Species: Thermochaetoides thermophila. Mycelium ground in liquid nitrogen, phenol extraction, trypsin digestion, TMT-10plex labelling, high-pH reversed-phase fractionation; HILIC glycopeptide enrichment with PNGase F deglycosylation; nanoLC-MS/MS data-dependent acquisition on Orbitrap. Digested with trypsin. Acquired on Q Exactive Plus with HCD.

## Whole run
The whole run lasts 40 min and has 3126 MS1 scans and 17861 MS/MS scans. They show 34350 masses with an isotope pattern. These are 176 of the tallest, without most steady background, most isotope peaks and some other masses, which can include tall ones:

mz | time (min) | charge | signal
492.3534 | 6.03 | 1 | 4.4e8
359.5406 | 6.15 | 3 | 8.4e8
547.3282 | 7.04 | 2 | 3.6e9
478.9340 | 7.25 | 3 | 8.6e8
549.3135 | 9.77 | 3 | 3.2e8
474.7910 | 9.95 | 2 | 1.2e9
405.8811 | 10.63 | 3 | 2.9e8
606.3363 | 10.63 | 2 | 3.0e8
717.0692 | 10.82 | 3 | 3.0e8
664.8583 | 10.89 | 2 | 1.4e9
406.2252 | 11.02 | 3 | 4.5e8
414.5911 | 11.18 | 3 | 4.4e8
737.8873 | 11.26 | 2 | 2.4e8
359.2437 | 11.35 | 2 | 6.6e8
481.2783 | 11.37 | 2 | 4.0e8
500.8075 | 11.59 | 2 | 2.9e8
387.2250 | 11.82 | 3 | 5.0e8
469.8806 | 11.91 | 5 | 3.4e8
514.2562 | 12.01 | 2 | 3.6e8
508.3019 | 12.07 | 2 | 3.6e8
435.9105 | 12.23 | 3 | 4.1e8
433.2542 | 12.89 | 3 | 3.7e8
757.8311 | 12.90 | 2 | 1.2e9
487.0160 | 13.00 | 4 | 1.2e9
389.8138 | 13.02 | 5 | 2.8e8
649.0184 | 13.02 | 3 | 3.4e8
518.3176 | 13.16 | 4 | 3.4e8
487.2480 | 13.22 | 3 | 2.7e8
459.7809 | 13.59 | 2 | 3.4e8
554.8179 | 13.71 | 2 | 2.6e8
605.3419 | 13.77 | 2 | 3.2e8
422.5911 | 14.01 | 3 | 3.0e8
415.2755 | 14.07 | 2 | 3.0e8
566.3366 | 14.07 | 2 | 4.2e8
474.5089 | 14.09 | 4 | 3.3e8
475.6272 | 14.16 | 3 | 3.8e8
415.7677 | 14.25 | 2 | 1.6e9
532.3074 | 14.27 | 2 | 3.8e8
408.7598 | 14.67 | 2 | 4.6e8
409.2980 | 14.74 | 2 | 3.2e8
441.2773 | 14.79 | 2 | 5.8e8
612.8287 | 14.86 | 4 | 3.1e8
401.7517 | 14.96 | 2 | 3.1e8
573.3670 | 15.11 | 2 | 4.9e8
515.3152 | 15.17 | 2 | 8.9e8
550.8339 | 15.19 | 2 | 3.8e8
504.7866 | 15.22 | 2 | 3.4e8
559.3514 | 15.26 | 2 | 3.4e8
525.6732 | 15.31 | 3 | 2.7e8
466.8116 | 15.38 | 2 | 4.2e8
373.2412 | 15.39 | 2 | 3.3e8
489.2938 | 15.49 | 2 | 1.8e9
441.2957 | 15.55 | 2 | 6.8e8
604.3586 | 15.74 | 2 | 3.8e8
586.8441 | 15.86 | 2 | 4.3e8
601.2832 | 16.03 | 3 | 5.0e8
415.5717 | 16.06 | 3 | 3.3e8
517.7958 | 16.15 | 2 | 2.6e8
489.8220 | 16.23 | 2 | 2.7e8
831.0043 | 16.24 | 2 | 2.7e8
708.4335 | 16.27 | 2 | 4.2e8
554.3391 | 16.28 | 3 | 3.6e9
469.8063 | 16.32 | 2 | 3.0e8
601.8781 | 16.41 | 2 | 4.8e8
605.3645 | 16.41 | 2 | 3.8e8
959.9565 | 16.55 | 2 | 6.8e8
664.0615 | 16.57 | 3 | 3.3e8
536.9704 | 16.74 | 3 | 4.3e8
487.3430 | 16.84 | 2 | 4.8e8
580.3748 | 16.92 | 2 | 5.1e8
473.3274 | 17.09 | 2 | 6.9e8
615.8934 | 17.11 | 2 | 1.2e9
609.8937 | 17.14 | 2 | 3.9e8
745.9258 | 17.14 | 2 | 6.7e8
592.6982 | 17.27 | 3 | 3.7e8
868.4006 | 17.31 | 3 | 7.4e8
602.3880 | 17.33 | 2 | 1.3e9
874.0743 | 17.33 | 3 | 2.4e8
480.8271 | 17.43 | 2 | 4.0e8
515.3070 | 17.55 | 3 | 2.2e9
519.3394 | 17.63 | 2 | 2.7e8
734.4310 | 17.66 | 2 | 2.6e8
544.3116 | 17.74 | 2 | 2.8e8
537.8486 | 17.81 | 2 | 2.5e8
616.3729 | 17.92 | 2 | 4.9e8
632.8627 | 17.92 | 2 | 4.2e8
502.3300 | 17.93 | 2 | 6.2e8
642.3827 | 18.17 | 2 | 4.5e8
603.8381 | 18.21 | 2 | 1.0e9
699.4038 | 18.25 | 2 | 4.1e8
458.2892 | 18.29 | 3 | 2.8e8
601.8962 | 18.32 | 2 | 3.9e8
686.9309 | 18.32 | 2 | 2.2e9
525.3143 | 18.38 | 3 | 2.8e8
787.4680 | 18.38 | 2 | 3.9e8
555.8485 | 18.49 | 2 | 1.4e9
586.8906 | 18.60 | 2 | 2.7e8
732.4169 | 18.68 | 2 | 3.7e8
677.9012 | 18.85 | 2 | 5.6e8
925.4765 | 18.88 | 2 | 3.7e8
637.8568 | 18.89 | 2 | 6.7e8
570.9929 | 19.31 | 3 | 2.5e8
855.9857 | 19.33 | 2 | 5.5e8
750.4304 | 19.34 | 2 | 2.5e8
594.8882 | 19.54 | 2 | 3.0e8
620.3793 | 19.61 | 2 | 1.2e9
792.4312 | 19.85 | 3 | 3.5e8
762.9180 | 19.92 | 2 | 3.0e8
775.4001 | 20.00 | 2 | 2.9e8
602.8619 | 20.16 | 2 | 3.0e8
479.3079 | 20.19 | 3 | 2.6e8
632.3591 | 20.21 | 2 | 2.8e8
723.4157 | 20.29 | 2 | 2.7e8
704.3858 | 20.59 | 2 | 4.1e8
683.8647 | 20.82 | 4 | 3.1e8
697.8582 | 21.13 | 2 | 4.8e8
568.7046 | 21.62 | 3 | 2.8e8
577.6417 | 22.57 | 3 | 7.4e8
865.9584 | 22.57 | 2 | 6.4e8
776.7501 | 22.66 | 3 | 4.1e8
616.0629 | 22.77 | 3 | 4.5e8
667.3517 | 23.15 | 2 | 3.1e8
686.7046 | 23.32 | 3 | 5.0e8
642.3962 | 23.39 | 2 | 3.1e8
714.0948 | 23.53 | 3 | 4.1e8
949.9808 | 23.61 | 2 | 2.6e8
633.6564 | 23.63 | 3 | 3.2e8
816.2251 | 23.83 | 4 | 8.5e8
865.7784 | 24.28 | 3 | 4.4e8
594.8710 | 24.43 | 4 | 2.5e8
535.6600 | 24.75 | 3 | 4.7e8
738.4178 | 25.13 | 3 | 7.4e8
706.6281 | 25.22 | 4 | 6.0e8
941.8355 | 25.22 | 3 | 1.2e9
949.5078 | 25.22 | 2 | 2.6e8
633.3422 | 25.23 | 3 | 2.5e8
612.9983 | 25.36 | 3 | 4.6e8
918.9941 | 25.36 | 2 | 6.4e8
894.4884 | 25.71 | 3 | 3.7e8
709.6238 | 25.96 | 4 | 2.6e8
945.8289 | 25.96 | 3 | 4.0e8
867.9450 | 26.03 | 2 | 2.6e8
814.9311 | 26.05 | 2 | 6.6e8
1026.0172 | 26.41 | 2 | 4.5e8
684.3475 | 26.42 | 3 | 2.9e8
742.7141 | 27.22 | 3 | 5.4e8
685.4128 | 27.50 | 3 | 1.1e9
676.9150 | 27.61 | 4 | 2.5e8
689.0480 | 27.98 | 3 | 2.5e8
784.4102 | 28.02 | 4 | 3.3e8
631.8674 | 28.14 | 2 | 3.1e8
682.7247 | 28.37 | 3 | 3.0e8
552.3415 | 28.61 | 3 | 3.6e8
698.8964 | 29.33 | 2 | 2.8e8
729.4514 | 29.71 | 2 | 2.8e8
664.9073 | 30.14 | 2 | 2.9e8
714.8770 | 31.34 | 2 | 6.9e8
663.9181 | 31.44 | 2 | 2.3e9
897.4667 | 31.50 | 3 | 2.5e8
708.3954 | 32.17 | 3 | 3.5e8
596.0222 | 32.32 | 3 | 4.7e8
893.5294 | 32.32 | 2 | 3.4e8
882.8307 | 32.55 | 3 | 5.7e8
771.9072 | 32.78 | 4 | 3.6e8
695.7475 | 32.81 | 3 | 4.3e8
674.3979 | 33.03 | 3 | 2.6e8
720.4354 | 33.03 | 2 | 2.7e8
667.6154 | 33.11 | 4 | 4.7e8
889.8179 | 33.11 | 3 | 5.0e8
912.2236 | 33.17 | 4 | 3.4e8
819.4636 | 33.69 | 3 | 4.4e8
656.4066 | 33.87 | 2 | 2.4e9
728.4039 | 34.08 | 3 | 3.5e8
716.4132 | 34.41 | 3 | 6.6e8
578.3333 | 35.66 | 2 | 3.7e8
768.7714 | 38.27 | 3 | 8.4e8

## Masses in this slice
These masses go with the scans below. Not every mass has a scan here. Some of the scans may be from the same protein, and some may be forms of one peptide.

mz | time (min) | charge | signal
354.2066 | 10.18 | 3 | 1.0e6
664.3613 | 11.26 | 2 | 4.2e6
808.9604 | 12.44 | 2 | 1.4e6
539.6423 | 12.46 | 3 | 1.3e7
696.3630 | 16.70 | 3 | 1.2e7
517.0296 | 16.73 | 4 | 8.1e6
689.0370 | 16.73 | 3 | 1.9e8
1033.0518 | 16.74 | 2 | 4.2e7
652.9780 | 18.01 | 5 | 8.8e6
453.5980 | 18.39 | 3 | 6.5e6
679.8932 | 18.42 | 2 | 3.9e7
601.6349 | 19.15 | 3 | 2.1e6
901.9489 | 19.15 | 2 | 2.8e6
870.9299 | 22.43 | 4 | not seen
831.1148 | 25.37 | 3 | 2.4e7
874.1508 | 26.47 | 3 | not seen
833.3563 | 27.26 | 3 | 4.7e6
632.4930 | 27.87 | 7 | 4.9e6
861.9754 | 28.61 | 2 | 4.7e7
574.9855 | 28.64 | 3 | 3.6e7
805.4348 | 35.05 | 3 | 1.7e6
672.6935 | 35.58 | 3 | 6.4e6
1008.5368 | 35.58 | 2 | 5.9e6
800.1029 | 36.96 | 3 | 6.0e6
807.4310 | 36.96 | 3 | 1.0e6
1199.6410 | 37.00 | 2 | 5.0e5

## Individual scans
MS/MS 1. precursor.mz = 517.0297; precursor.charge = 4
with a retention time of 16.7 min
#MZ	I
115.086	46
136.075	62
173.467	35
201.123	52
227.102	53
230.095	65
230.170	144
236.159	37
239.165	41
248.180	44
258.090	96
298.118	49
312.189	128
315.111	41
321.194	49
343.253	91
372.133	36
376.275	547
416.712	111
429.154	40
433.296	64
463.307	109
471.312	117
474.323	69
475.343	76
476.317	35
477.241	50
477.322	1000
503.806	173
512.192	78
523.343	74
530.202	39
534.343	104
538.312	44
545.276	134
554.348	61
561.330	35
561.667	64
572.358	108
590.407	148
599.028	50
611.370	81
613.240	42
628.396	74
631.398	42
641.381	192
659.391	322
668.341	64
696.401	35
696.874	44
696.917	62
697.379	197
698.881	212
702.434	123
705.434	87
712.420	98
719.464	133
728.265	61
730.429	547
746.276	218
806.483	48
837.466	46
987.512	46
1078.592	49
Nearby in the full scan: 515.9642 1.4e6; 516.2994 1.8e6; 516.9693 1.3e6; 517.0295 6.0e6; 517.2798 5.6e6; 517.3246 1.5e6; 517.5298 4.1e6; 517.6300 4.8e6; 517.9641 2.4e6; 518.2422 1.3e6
Assignments: y1 +K(tmt) at 376.275, y2 +T at 477.322, y2++ at 239.165, y3 +I at 590.407, y4 +D at 705.434, y5 +T at 806.483, y9 at 1078.592, y11++ +PC(cam) at 668.341, b1 +(tmt)-L at 343.253, b2 +Q at 471.312, b3 +T at 572.358, b4 +S at 659.391, b5 +A at 730.429, b7 +PC(cam) at 987.512, b3-H2O at 554.348, b4-H2O at 641.381, b5-H2O at 712.420, a4 at 631.398, a5 at 702.434, internal-PC(cam)-CO at 230.095, internal-PC(cam) at 258.090, internal-PC(cam)G at 315.111, internal-PC(cam)GG at 372.133, internal-PC(cam)GGG at 429.154, internal-PC(cam)GGGT at 530.202, tag ion at 230.170
Best hit: (tmt)-LQTSAPC(cam)GGGTTDITK(tmt) - near certain, 99%

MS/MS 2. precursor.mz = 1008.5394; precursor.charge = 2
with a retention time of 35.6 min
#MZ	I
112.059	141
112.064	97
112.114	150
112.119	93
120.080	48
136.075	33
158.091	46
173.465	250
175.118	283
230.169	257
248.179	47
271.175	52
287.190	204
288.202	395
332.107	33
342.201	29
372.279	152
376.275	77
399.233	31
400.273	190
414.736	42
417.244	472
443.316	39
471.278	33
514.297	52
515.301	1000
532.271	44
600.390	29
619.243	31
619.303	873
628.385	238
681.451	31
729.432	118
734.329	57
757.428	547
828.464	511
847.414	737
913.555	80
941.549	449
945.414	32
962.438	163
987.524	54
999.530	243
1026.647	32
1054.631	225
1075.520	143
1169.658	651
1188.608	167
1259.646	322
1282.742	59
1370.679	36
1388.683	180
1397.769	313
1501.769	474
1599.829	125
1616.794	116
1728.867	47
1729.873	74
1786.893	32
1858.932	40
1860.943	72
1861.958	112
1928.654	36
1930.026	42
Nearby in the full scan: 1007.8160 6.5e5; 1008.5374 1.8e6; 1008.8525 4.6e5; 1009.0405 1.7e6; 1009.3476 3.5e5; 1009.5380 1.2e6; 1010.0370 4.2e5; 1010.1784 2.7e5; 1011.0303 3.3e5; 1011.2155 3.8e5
Assignments: y1 +R at 175.118, y2 +L at 288.202, y3 +E at 417.244, y4 +D at 532.271, y5 +S at 619.303, y6 +D at 734.329, y7 +L at 847.414, y8 +D at 962.438, y9 +L at 1075.520, y10 +L at 1188.608, y11 +A at 1259.646, y12 +E at 1388.683, y13 +L at 1501.769, y14 +D at 1616.794, y15 +I at 1729.873, b1 +(tmt)-G at 287.190, b2 +I at 400.273, b3 +D at 515.301, b4 +L at 628.385, b5 +E at 757.428, b6 +A at 828.464, b7 +L at 941.549, b8 +L at 1054.631, b9 +D at 1169.658, b10 +L at 1282.742, b11 +D at 1397.769, b13 +SD at 1599.829, b14 +E at 1728.867, y1-NH3 at 158.091, y2-NH3 at 271.175, y3-H2O at 399.233, y8-NH3 at 945.414, y12-H2O at 1370.679, a2 at 372.279, a4 at 600.390, a5 at 729.432, a7 at 913.555, prec-H2O++ at 999.530, internal-SDE at 332.107, internal-IDL at 342.201, tag ion at 230.169
Best hit: (tmt)-GIDLEALLDLDSDELR - near certain, 99%

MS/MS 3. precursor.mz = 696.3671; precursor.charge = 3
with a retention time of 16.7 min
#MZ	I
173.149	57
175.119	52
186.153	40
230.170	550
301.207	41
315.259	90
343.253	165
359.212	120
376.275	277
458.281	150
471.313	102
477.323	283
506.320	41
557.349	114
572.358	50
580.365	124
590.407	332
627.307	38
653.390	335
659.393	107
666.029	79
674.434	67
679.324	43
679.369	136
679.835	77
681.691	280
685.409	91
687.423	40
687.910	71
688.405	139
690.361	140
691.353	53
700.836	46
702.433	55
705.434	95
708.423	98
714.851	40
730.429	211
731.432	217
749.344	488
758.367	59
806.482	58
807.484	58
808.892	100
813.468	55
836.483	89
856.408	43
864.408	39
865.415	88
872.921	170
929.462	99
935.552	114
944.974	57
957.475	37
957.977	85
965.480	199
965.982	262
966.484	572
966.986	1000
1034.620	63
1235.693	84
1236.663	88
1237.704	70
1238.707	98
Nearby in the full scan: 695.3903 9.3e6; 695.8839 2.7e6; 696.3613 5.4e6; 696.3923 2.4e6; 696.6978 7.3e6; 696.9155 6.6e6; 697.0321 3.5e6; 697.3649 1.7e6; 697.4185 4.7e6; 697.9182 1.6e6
Assignments: no assignments
Best hit: unassigned

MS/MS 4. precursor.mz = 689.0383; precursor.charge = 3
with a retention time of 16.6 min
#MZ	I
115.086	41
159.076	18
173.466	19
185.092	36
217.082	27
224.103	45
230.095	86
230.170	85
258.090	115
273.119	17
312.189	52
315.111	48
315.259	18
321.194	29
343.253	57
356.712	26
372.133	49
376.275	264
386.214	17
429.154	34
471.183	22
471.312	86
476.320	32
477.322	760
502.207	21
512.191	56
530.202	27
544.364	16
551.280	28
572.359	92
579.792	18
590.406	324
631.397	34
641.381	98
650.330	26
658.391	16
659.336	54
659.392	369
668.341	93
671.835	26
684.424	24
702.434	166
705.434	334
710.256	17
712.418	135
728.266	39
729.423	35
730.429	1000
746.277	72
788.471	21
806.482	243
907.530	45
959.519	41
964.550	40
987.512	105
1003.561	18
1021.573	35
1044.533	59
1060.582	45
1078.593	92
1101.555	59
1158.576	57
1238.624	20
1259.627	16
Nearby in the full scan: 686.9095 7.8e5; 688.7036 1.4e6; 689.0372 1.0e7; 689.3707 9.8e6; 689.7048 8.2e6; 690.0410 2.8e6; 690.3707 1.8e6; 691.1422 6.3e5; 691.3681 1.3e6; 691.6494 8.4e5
Same neutral mass as scan 1, at another charge and at about the same time. Shared peaks include scan 1's b7, y1, y2, y3, y4, y5, y9 and y11++.
Assignments: y1 +K(tmt) at 376.275, y2 +T at 477.322, y3 +I at 590.406, y4 +D at 705.434, y5 +T at 806.482, y6 +T at 907.530, y7 +G at 964.550, y8 +G at 1021.573, y9 +G at 1078.593, y10 +C(cam) at 1238.624, y11++ +P at 668.341, b1 +(tmt)-L at 343.253, b2 +Q at 471.312, b3 +T at 572.359, b4 +S at 659.392, b5 +A at 730.429, b7 +PC(cam) at 987.512, b8 +G at 1044.533, b9 +G at 1101.555, b10 +G at 1158.576, b11 +T at 1259.627, y5-H2O at 788.471, y8-H2O at 1003.561, y9-H2O at 1060.582, y11-H2O++ at 659.336, b4-H2O at 641.381, b5-H2O at 712.418, a1 at 315.259, a3 at 544.364, a4 at 631.397, a5 at 702.434, a7 at 959.519, internal-SA at 159.076, internal-TD at 217.082, internal-PC(cam)-CO at 230.095, internal-PC(cam) at 258.090, internal-GGGT at 273.119, internal-PC(cam)G at 315.111, internal-PC(cam)GG at 372.133, internal-PC(cam)GGG at 429.154, internal-PC(cam)GGGT at 530.202, tag ion at 230.170
Best hit: (tmt)-LQTSAPC(cam)GGGTTDITK(tmt) - near certain, 99%

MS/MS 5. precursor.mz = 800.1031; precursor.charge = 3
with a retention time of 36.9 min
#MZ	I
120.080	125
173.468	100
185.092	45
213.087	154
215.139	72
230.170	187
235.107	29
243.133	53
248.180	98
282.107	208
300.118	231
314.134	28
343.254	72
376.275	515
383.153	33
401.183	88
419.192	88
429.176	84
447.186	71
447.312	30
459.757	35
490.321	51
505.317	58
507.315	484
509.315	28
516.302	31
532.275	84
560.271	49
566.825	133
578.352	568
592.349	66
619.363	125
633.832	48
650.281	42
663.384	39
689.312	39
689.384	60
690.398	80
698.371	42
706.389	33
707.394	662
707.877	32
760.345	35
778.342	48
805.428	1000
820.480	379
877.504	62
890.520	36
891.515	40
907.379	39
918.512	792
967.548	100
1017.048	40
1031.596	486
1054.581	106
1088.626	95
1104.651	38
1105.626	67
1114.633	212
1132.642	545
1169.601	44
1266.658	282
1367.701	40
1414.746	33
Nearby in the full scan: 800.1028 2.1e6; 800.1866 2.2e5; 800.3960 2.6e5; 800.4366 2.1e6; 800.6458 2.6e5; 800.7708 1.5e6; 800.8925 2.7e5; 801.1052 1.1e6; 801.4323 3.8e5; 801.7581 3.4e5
Assignments: y1 +K(tmt) at 376.275, y2 +M at 507.315, y3 +A at 578.352, y4 +E at 707.394, y5 +L at 820.480, y6 +F at 967.548, y7 +S at 1054.581, y8 +D at 1169.601, y9 +P at 1266.658, y9++ at 633.832, y10 +T at 1367.701, b1 +(tmt)-L at 343.254, b2 +F at 490.321, b3 +E at 619.363, b4 +A at 690.398, b5 +D at 805.428, b6 +L at 918.512, b7 +L at 1031.596, b8 +T at 1132.642, y4-H2O at 689.384, b8-H2O at 1114.633, a6 at 890.520, a8 at 1104.651, internal-PD-CO at 185.092, internal-PD at 213.087, internal-LT at 215.139, internal-SF at 235.107, internal-LE at 243.133, internal-PDS-H2O at 282.107, internal-PDS at 300.118, internal-TPD at 314.134, internal-PDSF at 447.186, internal-PDSFL at 560.271, internal-PDSFLE at 689.312, immonium F at 120.080, tag ion at 230.170
Best hit: (tmt)-LFEADLLTPDSFLEAMK(tmt) - near certain, 99%

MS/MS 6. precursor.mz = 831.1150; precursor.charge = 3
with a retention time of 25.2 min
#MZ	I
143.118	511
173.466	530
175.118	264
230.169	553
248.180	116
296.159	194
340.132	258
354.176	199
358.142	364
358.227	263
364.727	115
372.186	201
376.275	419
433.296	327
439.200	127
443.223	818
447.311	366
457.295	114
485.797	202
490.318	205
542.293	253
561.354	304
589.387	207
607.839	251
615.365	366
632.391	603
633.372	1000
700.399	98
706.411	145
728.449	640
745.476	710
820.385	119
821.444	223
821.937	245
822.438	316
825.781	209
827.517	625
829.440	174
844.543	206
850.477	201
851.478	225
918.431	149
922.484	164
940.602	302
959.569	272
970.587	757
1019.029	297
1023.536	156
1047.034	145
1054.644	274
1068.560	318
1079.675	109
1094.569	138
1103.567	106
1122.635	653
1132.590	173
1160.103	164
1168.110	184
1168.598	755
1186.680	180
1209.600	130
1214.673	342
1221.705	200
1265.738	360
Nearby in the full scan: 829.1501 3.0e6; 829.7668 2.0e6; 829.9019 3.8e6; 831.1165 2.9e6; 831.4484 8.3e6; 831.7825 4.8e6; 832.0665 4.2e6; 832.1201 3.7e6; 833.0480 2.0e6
Assignments: y1 +R at 175.118, y7 at 850.477, b1 +(tmt)-Q at 358.227, b2 +V at 457.295, b4 +GW at 700.399, b5 +E at 829.440, b11++ at 821.444, tag ion at 230.169
Best hit: (tmt)-QVGWEGPK(tmt)GEDFNTSLLR - likely, 80%

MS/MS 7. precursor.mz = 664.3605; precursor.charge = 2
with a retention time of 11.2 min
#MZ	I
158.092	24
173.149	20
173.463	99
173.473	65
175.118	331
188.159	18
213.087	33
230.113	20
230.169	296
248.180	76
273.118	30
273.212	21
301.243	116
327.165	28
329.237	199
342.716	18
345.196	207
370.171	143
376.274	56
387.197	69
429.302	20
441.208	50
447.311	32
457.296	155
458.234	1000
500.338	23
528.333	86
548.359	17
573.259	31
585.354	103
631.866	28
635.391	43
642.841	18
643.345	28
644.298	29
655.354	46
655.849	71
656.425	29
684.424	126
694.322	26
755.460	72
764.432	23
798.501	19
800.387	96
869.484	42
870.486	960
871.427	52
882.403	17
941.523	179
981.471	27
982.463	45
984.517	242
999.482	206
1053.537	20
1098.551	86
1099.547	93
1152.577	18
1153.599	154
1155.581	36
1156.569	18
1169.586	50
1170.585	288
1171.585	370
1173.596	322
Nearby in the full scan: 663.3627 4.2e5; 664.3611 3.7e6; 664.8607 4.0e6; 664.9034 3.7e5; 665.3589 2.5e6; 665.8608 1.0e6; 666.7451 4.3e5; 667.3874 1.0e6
Assignments: y1 +R at 175.118, y3 +PD at 387.197, y4 +A at 458.234, y5 +D at 573.259, y6 +A at 644.298, y8 +GV at 800.387, y9 +A at 871.427, y10 +Q at 999.482, b1 +(tmt)-V at 329.237, b2 +Q at 457.296, b3 +A at 528.333, b4 +G at 585.354, b5 +V at 684.424, b6 +A at 755.460, b7 +D at 870.486, b8 +A at 941.523, b10 +PD at 1153.599, y1-NH3 at 158.092, y2-NH3 at 273.118, y3-NH3 at 370.171, y4-NH3 at 441.208, y10-H2O at 981.471, y10-NH3 at 982.463, a1 at 301.243, a2 at 429.302, a3 at 500.338, a5 at 656.425, prec-H2O++ at 655.354, prec-NH3++ at 655.849, internal-PD at 213.087, tag ion at 230.169
Best hit: (tmt)-VQAGVADAPDR - near certain, 99%

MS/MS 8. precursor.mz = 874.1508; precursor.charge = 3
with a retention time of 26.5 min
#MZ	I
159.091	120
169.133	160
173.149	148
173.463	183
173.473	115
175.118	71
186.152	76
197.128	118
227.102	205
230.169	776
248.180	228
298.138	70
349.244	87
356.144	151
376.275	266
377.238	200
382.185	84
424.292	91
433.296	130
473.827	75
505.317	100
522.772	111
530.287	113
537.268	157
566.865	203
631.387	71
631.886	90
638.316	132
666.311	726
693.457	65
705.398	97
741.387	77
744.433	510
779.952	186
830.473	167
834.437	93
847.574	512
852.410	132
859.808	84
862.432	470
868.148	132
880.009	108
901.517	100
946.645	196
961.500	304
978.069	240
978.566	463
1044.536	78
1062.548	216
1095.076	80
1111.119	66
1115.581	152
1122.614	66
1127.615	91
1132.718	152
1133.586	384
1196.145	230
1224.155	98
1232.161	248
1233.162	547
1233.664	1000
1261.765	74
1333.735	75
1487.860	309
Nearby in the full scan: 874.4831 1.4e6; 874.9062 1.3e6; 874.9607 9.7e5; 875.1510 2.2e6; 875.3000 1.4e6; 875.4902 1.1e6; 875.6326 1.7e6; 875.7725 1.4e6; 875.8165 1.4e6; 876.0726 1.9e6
Assignments: no assignments
Best hit: no confident match

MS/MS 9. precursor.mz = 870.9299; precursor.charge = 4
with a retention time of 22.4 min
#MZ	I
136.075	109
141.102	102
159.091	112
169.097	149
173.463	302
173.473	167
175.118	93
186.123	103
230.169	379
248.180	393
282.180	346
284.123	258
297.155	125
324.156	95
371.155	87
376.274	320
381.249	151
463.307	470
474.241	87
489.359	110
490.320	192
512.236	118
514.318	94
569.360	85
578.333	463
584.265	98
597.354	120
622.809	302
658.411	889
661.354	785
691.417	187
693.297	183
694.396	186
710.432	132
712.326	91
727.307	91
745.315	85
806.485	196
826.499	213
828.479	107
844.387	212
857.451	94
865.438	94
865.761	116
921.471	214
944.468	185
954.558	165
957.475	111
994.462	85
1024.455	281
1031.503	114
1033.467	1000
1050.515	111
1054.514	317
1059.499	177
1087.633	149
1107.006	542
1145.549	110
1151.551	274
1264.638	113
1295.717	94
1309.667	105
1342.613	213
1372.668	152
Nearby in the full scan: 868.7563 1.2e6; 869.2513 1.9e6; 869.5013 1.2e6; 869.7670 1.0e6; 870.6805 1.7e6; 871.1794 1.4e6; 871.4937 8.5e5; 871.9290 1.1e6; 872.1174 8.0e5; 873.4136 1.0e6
Assignments: y1 +K(tmt) at 376.274, y2 +S at 463.307, y3 +D at 578.333, y4 +L at 691.417, y6 +DD at 921.471, y7 +E at 1050.515, y8 +T at 1151.551, y9 +I at 1264.638, y17++ at 1054.514, b4 at 514.318, b5 +M(ox) at 661.354, b8 +PGE at 944.468, b9 +S at 1031.503, b10 +N at 1145.549, b12 +VQ at 1372.668, b5-CH4SO at 597.354, internal-PGE at 284.123, internal-PGES at 371.155, internal-PGESNV at 584.265, tag ion at 230.169
Best hit: (tmt)-VAGGM(ox)PGESNVQPPC(cam)TSTTVITEDDLDSK(tmt) selected as M+1 - near certain, 99%

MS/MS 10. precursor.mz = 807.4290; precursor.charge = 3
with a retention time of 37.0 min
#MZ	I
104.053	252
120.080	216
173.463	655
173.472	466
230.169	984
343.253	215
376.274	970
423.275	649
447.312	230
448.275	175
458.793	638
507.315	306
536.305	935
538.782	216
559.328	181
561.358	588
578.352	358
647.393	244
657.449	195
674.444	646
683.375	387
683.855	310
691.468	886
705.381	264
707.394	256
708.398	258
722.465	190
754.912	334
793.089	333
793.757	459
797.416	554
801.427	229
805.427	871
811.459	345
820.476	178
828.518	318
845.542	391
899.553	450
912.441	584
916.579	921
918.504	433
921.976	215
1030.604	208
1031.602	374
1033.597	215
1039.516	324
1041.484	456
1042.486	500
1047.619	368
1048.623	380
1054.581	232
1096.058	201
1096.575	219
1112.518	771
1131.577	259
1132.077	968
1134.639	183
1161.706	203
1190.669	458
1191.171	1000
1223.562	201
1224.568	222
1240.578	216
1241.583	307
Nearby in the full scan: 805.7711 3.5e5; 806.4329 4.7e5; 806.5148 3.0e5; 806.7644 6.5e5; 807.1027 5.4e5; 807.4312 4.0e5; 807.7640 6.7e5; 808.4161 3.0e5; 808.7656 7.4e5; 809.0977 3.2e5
Compared with scan 5, the neutral mass is about 21.98 Da heavier. Recurring here: scan 5's b6, b7, y1, y2, y3, y4, y5 and y7.
Assignments: y1 +K(tmt) at 376.274, y2 +M at 507.315, y3 +A at 578.352, y4 +E at 707.394, y5 +L at 820.476, y7 +SF at 1054.581, y16++ at 1039.516, b1 +(tmt)-L at 343.253, b5 at 805.427, b6 +L at 918.504, b7 +L at 1031.602, prec-H2O+++ at 801.427, immonium M at 104.053, immonium F at 120.080, tag ion at 230.169
Best hit: (tmt)-LFEADLLTPDSFLEAMK(tmt), carrying a sodium ion in place of a proton (+21.982 Da) at an undetermined site - very likely, 90%

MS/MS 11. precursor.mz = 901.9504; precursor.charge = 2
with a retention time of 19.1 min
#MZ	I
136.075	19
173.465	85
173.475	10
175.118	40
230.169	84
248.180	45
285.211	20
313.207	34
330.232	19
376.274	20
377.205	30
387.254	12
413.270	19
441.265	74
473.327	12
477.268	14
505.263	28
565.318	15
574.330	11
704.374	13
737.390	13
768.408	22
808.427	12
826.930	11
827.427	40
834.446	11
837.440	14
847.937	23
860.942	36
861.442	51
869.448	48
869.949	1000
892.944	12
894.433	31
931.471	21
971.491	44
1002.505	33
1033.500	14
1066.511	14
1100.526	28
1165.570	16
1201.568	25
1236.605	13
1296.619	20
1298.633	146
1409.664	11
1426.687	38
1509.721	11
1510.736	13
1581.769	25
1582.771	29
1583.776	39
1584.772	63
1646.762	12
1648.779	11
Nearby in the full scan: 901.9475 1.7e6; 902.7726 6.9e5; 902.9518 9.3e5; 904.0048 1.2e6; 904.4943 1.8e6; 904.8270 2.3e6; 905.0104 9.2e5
Assignments: y1 +R at 175.118, y5 at 574.330, y6 +Y at 737.390, y7 +A at 808.427, y8 +Y at 971.491, y9 +E at 1100.526, y10 +T at 1201.568, y11 +P at 1298.633, y12 +Q at 1426.687, b1 +(tmt)-M(ox) at 377.205, b2 +Q at 505.263, b7 at 1066.511, y12-NH3 at 1409.664, b2-CH4SO at 441.265, b5-CH4SO at 768.408, b6-CH4SO at 931.471, b7-CH4SO at 1002.505, b8-CH4SO at 1165.570, b9-CH4SO at 1236.605, a2 at 477.268, prec-CH4SO++ at 869.949, prec-H2O++ at 892.944, immonium Y at 136.075, tag ion at 230.169
Best hit: (tmt)-M(ox)QPTEYAYATLNR - near certain, 99%

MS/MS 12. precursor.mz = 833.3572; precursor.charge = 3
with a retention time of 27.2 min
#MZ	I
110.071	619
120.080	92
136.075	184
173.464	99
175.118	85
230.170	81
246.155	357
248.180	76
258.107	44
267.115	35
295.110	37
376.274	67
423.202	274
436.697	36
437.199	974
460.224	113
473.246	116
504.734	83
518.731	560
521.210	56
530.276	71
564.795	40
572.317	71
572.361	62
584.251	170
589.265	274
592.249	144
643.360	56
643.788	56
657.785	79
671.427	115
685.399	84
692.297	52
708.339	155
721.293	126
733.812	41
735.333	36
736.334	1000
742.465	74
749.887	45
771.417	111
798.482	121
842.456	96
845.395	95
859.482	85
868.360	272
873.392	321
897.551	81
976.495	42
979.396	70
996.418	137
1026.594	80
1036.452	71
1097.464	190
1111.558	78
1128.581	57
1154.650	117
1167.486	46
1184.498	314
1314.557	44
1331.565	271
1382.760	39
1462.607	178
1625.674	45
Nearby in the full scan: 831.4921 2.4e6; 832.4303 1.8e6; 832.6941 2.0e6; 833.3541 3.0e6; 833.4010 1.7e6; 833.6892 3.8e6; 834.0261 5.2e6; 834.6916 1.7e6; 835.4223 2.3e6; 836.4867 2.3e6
Assignments: y1 +R at 175.118, y2 +A at 246.155, y4 +C(cam)D at 521.210, y5 +A at 592.249, y6 +E at 721.293, y7 +F at 868.360, y8 +Q at 996.418, y9 +T at 1097.464, y10 +S at 1184.498, y11 +F at 1331.565, y12 +M at 1462.607, y13 +Y at 1625.674, b2 +(tmt)-DD at 460.224, b3 +E at 589.265, b4 +F at 736.334, b5 +H at 873.392, b5++ at 437.199, b6 +Y at 1036.452, b6++ at 518.731, b7 +M at 1167.486, b7++ at 584.251, b8 +F at 1314.557, b8++ at 657.785, y8-NH3 at 979.396, b9-H2O++ at 692.297, a4 at 708.339, a5 at 845.395, internal-YM-CO at 267.115, internal-YM at 295.110, immonium H at 110.071, immonium F at 120.080, immonium Y at 136.075, tag ion at 230.170
Best hit: (tmt)-DDEFHYMFSTQFEAC(cam)DAR - near certain, 99%

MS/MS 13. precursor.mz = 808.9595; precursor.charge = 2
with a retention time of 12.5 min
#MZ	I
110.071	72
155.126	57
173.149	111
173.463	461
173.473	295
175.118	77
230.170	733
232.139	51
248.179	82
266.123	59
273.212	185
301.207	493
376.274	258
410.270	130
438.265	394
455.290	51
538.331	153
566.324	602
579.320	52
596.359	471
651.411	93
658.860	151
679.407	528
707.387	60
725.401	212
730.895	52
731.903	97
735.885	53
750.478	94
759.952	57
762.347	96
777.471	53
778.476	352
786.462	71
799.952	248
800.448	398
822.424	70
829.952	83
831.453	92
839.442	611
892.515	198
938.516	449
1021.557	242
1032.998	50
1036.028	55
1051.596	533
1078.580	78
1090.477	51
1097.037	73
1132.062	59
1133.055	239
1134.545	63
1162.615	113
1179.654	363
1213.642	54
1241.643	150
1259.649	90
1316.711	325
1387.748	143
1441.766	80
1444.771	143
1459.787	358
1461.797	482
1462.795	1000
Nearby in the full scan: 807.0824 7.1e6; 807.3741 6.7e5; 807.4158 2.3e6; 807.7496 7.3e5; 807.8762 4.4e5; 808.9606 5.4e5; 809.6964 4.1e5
Assignments: y1 +K(tmt) at 376.274, y3 +GY at 596.359, y4 +E at 725.401, y5 +N at 839.442, y6 +V at 938.516, y7 +L at 1051.596, y8 +Q at 1179.654, y9 +H at 1316.711, y9++ at 658.860, b1 +(tmt)-A at 301.207, b2 +H at 438.265, b3 +Q at 566.324, b4 +L at 679.407, b5 +V at 778.476, b6 +N at 892.515, b7 +E at 1021.557, b8 +G at 1078.580, b9 +Y at 1241.643, y4-H2O at 707.387, y5-NH3 at 822.424, a1 at 273.212, a2 at 410.270, a3 at 538.331, a4 at 651.411, a5 at 750.478, a9 at 1213.642, prec-H2O++ at 799.952, prec-NH3++ at 800.448, internal-HQ at 266.123, immonium H at 110.071, tag ion at 230.170
Best hit: (tmt)-AHQLVNEGYK(tmt) - near certain, 99%

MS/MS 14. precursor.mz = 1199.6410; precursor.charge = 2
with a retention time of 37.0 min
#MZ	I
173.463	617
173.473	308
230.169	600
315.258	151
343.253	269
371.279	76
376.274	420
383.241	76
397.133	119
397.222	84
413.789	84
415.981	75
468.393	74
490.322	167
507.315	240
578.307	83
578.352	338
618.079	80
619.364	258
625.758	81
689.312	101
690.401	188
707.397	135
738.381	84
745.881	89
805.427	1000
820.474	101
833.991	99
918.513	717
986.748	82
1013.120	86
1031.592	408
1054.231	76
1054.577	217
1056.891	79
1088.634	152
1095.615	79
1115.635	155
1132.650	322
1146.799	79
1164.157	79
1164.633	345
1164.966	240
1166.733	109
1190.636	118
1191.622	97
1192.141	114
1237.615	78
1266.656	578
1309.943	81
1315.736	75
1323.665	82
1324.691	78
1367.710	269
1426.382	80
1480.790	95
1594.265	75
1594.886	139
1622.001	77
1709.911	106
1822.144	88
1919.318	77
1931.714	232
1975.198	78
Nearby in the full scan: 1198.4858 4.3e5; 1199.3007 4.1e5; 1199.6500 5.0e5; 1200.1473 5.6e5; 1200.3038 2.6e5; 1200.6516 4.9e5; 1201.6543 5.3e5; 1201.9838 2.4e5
The same neutral mass as scan 5, at another charge and at about the same time. Shared peaks include that scan's y1, y2, y3, y4, y5, y7, y9 and y10.
Assignments: y1 +K(tmt) at 376.274, y2 +M at 507.315, y3 +A at 578.352, y4 +E at 707.397, y5 +L at 820.474, y7 +SF at 1054.577, y9 +PD at 1266.656, y10 +T at 1367.710, y11 +L at 1480.790, b1 +(tmt)-L at 343.253, b2 +F at 490.322, b3 +E at 619.364, b4 +A at 690.401, b5 +D at 805.427, b6 +L at 918.513, b7 +L at 1031.592, b8 +T at 1132.650, a1 at 315.258, prec-H2O++ at 1190.636, internal-PDSFLE at 689.312, tag ion at 230.169
Best hit: (tmt)-LFEADLLTPDSFLEAMK(tmt) - very likely, 90%

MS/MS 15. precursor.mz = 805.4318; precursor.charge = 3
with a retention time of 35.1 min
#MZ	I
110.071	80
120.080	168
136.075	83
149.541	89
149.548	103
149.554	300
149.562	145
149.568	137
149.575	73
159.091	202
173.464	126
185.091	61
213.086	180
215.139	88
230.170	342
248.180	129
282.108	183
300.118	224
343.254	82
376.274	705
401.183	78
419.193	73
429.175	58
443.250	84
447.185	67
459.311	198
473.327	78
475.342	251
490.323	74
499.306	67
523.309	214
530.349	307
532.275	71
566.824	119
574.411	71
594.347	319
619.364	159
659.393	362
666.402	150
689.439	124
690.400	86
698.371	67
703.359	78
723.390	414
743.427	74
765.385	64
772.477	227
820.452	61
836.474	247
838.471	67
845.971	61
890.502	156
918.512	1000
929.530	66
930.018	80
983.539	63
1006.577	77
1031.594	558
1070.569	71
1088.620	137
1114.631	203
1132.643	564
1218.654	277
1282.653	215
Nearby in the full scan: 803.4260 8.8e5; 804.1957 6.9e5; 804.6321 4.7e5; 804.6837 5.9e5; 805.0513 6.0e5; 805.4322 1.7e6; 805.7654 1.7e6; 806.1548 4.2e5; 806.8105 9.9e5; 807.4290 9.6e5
Against scan 5, this peptide measures about 15.99 Da heavier. The peaks in common include scan 5's b1, b2, b3, b4, b6, b7, b8 and y1. Shifted by that mass: scan 5's y2 to 523.309, y3 to 594.347, y4 to 723.390, y5 to 836.474, y6 to 983.539.
Assignments: y1 +K(tmt) at 376.274, y2 +M(ox) at 523.309, y3 +A at 594.347, y4 +E at 723.390, y5 +L at 836.474, y6 +F at 983.539, y7 +S at 1070.569, y9 +PD at 1282.653, b1 +(tmt)-L at 343.254, b2 +F at 490.323, b3 +E at 619.364, b4 +A at 690.400, b6 +DL at 918.512, b7 +L at 1031.594, b8 +T at 1132.643, y2-CH4SO at 459.311, y3-CH4SO at 530.349, y4-CH4SO at 659.393, y5-CH4SO at 772.477, y7-CH4SO at 1006.577, y9-CH4SO at 1218.654, b8-H2O at 1114.631, internal-PD-CO at 185.091, internal-PD at 213.086, internal-LT at 215.139, internal-PDS-H2O at 282.108, internal-PDS at 300.118, internal-DLLT at 443.250, internal-PDSF at 447.185, immonium F at 120.080, tag ion at 230.170
Best hit: (tmt)-LFEADLLTPDSFLEAM(ox)K(tmt) - near certain, 99%

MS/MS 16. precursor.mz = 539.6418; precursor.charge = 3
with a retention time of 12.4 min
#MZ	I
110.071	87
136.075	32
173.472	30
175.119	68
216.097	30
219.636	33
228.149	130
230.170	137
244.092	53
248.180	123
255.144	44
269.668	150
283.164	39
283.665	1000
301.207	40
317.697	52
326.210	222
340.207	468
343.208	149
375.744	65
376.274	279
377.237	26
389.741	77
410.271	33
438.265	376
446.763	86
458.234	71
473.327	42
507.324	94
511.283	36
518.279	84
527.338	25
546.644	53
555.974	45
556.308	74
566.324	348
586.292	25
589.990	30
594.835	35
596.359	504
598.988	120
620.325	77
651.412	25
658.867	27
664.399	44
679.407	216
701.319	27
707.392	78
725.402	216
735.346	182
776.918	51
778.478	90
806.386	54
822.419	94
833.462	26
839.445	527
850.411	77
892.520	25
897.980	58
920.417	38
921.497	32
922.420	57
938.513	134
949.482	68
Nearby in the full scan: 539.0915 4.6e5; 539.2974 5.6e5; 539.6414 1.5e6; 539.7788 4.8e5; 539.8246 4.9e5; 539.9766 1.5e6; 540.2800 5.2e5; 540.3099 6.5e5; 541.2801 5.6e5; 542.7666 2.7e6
Same neutral mass as scan 13, in a different charge state and at about the same time. The peaks in common include scan 13's b5, b6, y1, y3, y4, y5, y6 and y9++.
Assignments: y1 +K(tmt) at 376.274, y3 +GY at 596.359, y4 +E at 725.402, y5 +N at 839.445, y6 +V at 938.513, y9++ +HQL at 658.867, b1 +(tmt)-A at 301.207, b2 +H at 438.265, b2++ at 219.636, b3 +Q at 566.324, b3++ at 283.665, b4 +L at 679.407, b4++ at 340.207, b5 +V at 778.478, b5++ at 389.741, b6 +N at 892.520, b6++ at 446.763, b7++ +E at 511.283, y4-H2O at 707.392, y5-NH3 at 822.419, a2 at 410.271, a4 at 651.412, internal-NE-CO at 216.097, internal-NE at 244.092, immonium H at 110.071, immonium Y at 136.075, tag ion at 230.170
Best hit: (tmt)-AHQLVNEGYK(tmt) - near certain, 99%

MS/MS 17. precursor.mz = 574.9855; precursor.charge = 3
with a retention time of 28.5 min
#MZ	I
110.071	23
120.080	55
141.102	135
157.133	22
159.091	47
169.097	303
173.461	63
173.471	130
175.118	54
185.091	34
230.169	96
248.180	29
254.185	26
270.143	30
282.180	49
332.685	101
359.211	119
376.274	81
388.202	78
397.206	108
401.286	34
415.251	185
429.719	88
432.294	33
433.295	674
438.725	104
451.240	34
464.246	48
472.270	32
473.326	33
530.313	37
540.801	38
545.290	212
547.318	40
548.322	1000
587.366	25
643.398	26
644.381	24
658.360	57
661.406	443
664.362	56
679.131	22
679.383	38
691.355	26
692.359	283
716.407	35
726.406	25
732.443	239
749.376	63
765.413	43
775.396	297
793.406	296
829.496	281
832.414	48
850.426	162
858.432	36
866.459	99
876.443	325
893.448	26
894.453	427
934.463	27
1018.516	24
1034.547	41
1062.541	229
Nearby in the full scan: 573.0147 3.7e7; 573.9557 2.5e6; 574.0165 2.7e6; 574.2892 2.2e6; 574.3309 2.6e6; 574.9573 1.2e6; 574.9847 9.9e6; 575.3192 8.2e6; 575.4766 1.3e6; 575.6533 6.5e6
Assignments: y1 +K(tmt) at 376.274, y2 +G at 433.295, y3 +D at 548.322, y4 +I at 661.406, y5 +A at 732.443, y6 +P at 829.496, y6++ at 415.251, b1 +(tmt)-E at 359.211, b2 +W at 545.290, b3 +F at 692.359, b4 +T at 793.406, b5 +T at 894.453, b7 +PA at 1062.541, y3-H2O at 530.313, y4-H2O at 643.398, y4-NH3 at 644.381, b4-H2O at 775.396, b5-H2O at 876.443, a3 at 664.362, a4 at 765.413, a5 at 866.459, a7 at 1034.547, internal-PA-CO at 141.102, internal-PA at 169.097, internal-TPA at 270.143, internal-PAI at 282.180, internal-PAID at 397.206, immonium F at 120.080, immonium W at 159.091, tag ion at 230.169
Best hit: (tmt)-EWFTTPAIDGK(tmt) - near certain, 99%

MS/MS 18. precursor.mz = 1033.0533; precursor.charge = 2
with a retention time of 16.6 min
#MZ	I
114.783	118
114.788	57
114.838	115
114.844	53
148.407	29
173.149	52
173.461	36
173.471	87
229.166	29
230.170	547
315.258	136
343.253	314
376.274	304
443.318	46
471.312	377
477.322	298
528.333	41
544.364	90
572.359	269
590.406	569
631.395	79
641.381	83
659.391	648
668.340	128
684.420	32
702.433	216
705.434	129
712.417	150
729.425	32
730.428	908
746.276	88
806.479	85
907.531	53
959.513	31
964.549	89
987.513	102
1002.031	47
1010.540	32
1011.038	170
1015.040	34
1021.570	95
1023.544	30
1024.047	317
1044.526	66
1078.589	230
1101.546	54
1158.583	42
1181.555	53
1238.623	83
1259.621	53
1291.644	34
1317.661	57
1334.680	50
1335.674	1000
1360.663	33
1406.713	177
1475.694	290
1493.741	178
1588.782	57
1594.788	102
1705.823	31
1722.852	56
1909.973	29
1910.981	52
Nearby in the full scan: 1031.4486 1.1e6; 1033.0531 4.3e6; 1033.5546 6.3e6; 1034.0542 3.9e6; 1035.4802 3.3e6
Same neutral mass as scan 4, at another charge and at about the same time. Recurring here: that scan's y4, y5, y6, y7, y8, y9, y10 and y11++.
Assignments: y1 +K(tmt) at 376.274, y2 +T at 477.322, y3 +I at 590.406, y4 +D at 705.434, y5 +T at 806.479, y6 +T at 907.531, y7 +G at 964.549, y8 +G at 1021.570, y9 +G at 1078.589, y10 +C(cam) at 1238.623, y11 +P at 1335.674, y11++ at 668.340, y12 +A at 1406.713, y13 +S at 1493.741, y14 +T at 1594.788, y15 +Q at 1722.852, b1 +(tmt)-L at 343.253, b2 +Q at 471.312, b3 +T at 572.359, b4 +S at 659.391, b5 +A at 730.428, b7 +PC(cam) at 987.513, b8 +G at 1044.526, b9 +G at 1101.546, b10 +G at 1158.583, b11 +T at 1259.621, b12 +T at 1360.663, b13 +D at 1475.694, b14 +I at 1588.782, y11-H2O at 1317.661, y15-NH3 at 1705.823, b4-H2O at 641.381, b5-H2O at 712.417, a1 at 315.258, a2 at 443.318, a3 at 544.364, a4 at 631.395, a5 at 702.433, a7 at 959.513, prec-H2O++ at 1024.047, tag ion at 230.170
Best hit: (tmt)-LQTSAPC(cam)GGGTTDITK(tmt) - near certain, 99%

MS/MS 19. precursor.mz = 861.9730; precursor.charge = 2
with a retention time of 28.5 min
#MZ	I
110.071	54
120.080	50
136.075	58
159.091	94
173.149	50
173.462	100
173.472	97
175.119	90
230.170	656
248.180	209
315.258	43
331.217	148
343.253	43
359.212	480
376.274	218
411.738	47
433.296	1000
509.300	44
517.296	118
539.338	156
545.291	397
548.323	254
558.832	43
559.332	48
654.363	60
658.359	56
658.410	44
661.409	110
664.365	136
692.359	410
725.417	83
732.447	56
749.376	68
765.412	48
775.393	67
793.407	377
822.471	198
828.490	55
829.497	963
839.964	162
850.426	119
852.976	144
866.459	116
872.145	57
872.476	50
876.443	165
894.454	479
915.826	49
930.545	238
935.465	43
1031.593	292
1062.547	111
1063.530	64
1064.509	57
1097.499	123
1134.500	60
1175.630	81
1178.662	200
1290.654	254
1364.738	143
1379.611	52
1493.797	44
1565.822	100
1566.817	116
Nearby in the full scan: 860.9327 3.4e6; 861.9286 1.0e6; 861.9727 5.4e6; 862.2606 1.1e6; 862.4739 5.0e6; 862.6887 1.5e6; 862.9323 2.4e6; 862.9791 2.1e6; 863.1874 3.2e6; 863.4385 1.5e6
Same neutral mass as scan 17, at another charge and at about the same time. Recurring here: scan 17's b5, b7, y1, y2, y3, y4, y5 and y6.
Assignments: y1 +K(tmt) at 376.274, y2 +G at 433.296, y3 +D at 548.323, y4 +I at 661.409, y5 +A at 732.447, y6 +P at 829.497, y7 +T at 930.545, y8 +T at 1031.593, y9 +F at 1178.662, y10 +W at 1364.738, b1 +(tmt)-E at 359.212, b2 +W at 545.291, b3 +F at 692.359, b4 +T at 793.407, b5 +T at 894.454, b7 +PA at 1062.547, b8 +I at 1175.630, b9 +D at 1290.654, b4-H2O at 775.393, b5-H2O at 876.443, a1 at 331.217, a2 at 517.296, a3 at 664.365, a4 at 765.412, a5 at 866.459, prec-H2O++ at 852.976, immonium F at 120.080, immonium W at 159.091, tag ion at 230.170
Best hit: (tmt)-EWFTTPAIDGK(tmt) - near certain, 99%

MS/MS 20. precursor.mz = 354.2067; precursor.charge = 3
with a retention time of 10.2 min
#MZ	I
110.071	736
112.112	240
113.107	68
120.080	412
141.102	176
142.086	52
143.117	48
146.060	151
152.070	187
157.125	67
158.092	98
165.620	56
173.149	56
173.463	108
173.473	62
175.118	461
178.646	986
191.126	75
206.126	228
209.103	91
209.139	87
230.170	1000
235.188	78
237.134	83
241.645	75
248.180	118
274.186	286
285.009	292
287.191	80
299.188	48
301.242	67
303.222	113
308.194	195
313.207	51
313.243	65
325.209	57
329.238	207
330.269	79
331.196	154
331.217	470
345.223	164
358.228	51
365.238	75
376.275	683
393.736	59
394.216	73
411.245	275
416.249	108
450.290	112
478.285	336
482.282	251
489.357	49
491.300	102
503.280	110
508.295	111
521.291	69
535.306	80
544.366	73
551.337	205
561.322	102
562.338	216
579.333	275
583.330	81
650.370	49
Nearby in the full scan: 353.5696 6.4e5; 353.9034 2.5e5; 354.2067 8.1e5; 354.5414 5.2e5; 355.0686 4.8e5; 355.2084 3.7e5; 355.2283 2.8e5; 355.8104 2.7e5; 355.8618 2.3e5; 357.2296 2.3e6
Assignments: y1 +R at 175.118, y2 +V at 274.186, y3 +H at 411.245, y3++ at 206.126, y4 +A at 482.282, y4++ at 241.645, y5 +T at 583.330, b1 +(tmt)-T at 331.217, b2 +F at 478.285, b3 +T at 579.333, b4 +A at 650.370, b5++ +H at 394.216, y1-NH3 at 158.092, b3-H2O at 561.322, a1 at 303.222, a2 at 450.290, a3 at 551.337, immonium H at 110.071, immonium F at 120.080, tag ion at 230.170
Best hit: (tmt)-TFTAHVR - near certain, 99%

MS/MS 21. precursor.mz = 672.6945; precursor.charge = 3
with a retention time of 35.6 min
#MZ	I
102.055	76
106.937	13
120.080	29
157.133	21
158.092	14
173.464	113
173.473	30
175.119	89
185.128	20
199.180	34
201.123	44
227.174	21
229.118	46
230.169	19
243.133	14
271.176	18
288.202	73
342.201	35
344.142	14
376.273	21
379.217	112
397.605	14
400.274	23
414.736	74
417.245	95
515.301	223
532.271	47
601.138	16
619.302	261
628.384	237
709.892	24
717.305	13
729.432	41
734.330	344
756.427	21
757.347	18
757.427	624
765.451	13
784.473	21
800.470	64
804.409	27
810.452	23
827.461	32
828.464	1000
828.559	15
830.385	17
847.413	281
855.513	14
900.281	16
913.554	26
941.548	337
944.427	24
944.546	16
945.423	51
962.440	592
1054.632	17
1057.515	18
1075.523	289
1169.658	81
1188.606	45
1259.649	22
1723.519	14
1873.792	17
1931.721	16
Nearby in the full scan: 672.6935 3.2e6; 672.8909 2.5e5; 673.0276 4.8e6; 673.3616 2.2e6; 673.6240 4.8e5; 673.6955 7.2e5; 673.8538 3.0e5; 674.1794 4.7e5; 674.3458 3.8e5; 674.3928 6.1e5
The same neutral mass as scan 2, at another charge and at about the same time. The peaks in common include scan 2's y4, y5, y6, y7, y8, y9, y10 and y11.
Assignments: y1 +R at 175.119, y2 +L at 288.202, y3 +E at 417.245, y4 +D at 532.271, y5 +S at 619.302, y6 +D at 734.330, y7 +L at 847.413, y8 +D at 962.440, y9 +L at 1075.523, y10 +L at 1188.606, y11 +A at 1259.649, b2 +(tmt)-GI at 400.274, b3 +D at 515.301, b4 +L at 628.384, b5 +E at 757.427, b6 +A at 828.464, b7 +L at 941.548, b8 +L at 1054.632, b9 +D at 1169.658, y1-NH3 at 158.092, y2-NH3 at 271.176, y6-NH3 at 717.305, y7-NH3 at 830.385, y8-H2O at 944.427, y9-H2O at 1057.515, b6-H2O at 810.452, a5 at 729.432, a6 at 800.470, a7 at 913.554, internal-AL-CO at 157.133, internal-AL at 185.128, internal-LL-CO at 199.180, internal-ID-CO at 201.123, internal-LL at 227.174, internal-ID at 229.118, internal-LE at 243.133, internal-IDL at 342.201, internal-DLD at 344.142, immonium E at 102.055, tag ion at 230.169
Best hit: (tmt)-GIDLEALLDLDSDELR - near certain, 99%

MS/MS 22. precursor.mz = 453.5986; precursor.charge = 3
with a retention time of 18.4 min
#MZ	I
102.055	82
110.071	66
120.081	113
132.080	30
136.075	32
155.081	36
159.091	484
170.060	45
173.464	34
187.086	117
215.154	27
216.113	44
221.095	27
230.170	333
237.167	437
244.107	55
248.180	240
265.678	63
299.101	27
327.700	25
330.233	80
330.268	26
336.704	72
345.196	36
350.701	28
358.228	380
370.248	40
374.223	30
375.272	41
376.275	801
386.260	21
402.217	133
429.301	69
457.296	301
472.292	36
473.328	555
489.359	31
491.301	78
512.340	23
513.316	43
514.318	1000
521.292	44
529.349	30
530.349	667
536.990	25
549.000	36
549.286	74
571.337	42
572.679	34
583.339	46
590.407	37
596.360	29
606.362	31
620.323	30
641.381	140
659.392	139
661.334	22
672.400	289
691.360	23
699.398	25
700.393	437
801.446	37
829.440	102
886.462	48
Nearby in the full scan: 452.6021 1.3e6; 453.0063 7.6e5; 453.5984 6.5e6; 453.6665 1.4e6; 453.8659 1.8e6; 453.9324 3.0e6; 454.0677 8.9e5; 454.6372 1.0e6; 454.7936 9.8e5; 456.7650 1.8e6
Assignments: y1 +K(tmt) at 376.275, y2 +P at 473.328, y2++ at 237.167, y3 +G at 530.349, y3++ at 265.678, y4 +E at 659.392, b1 +(tmt)-Q at 358.228, b2 +V at 457.296, b3 +G at 514.318, b4 +W at 700.393, b5 +E at 829.440, b6 +G at 886.462, y3-H2O at 512.340, y4-H2O at 641.381, a1 at 330.233, a2 at 429.301, a4 at 672.400, a5 at 801.446, internal-GP at 155.081, internal-GW-CO at 216.113, internal-GW at 244.107, immonium E at 102.055, immonium W at 159.091, tag ion at 230.170
Best hit: (tmt)-QVGWEGPK(tmt) - near certain, 99%

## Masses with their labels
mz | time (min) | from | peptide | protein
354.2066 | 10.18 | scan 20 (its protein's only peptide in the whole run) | (tmt)-TFTAHVR | Methyltransferase-like protein (G0RZ85) (rests on one peptide)
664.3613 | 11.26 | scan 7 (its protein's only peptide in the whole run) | (tmt)-VQAGVADAPDR | N-acetyltransferase domain-containing protein (G0SFB9) (rests on one peptide)
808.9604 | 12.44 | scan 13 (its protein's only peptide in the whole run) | (tmt)-AHQLVNEGYK(tmt) | Serine/threonine-protein phosphatase (G0RZ82) (rests on one peptide)
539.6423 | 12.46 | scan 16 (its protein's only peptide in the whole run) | (tmt)-AHQLVNEGYK(tmt) | Serine/threonine-protein phosphatase (G0RZ82) (rests on one peptide)
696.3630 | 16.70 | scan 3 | unknown | -
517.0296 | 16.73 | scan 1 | (tmt)-LQTSAPC(cam)GGGTTDITK(tmt) | Copper acquisition factor BIM1-like domain-containing protein (G0S8Q3)
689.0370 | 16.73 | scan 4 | (tmt)-LQTSAPC(cam)GGGTTDITK(tmt) | Copper acquisition factor BIM1-like domain-containing protein (G0S8Q3)
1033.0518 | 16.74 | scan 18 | (tmt)-LQTSAPC(cam)GGGTTDITK(tmt) | Copper acquisition factor BIM1-like domain-containing protein (G0S8Q3)
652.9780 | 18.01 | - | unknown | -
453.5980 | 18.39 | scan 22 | (tmt)-QVGWEGPK(tmt) | Aminopeptidase (G0S3C8)
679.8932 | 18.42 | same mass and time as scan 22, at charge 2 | (tmt)-QVGWEGPK(tmt) | Aminopeptidase (G0S3C8)
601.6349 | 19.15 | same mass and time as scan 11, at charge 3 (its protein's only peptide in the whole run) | (tmt)-M(ox)QPTEYAYATLNR | Mannose-6-phosphate isomerase (G0SA00) (rests on one peptide)
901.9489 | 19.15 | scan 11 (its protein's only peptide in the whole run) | (tmt)-M(ox)QPTEYAYATLNR | Mannose-6-phosphate isomerase (G0SA00) (rests on one peptide)
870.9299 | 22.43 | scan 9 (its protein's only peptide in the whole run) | (tmt)-VAGGM(ox)PGESNVQPPC(cam)TSTTVITEDDLDSK(tmt) selected as M+1 | Serine/threonine-protein phosphatase (G0RZ82) (rests on one peptide)
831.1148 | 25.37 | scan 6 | (tmt)-QVGWEGPK(tmt)GEDFNTSLLR (uncertain) | Aminopeptidase (G0S3C8), if the peptide is right
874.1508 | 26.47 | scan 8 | unknown | -
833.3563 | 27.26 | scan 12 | (tmt)-DDEFHYMFSTQFEAC(cam)DAR | Aminopeptidase (G0S3C8)
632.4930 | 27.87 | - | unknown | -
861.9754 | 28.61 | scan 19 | (tmt)-EWFTTPAIDGK(tmt) | Aminopeptidase (G0S3C8)
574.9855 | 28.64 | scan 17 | (tmt)-EWFTTPAIDGK(tmt) | Aminopeptidase (G0S3C8)
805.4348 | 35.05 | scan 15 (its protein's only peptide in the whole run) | (tmt)-LFEADLLTPDSFLEAM(ox)K(tmt) | NAD-dependent epimerase/dehydratase domain-containing protein (G0SBA6) (rests on one peptide)
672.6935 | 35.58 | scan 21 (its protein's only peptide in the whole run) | (tmt)-GIDLEALLDLDSDELR | 40S ribosomal protein s15-like protein (G0S084) (rests on one peptide)
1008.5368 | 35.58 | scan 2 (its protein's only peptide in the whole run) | (tmt)-GIDLEALLDLDSDELR | 40S ribosomal protein s15-like protein (G0S084) (rests on one peptide)
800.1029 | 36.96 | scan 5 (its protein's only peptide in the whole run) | (tmt)-LFEADLLTPDSFLEAMK(tmt) | NAD-dependent epimerase/dehydratase domain-containing protein (G0SBA6) (rests on one peptide)
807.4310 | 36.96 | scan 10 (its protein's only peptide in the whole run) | (tmt)-LFEADLLTPDSFLEAMK(tmt) with a sodium ion in place of a proton (+21.982 Da); the site is not settled | NAD-dependent epimerase/dehydratase domain-containing protein (G0SBA6) (rests on one peptide)
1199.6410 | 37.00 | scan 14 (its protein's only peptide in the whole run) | (tmt)-LFEADLLTPDSFLEAMK(tmt) | NAD-dependent epimerase/dehydratase domain-containing protein (G0SBA6) (rests on one peptide)

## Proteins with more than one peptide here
- Scans 9, 13 and 16: 2 peptides of Serine/threonine-protein phosphatase (CTHT_0002040, G0RZ82, Chaetomium thermophilum). These scans cover residues 79-107 and 316-325 of its 407 residues.
- Scans 12, 17, 19 and 22: 3 peptides of Aminopeptidase (CTHT_0020550, G0S3C8, Chaetomium thermophilum). These scans cover residues 131-148, 647-654 and 726-736 of its 884 residues. Scan 6 may belong here too.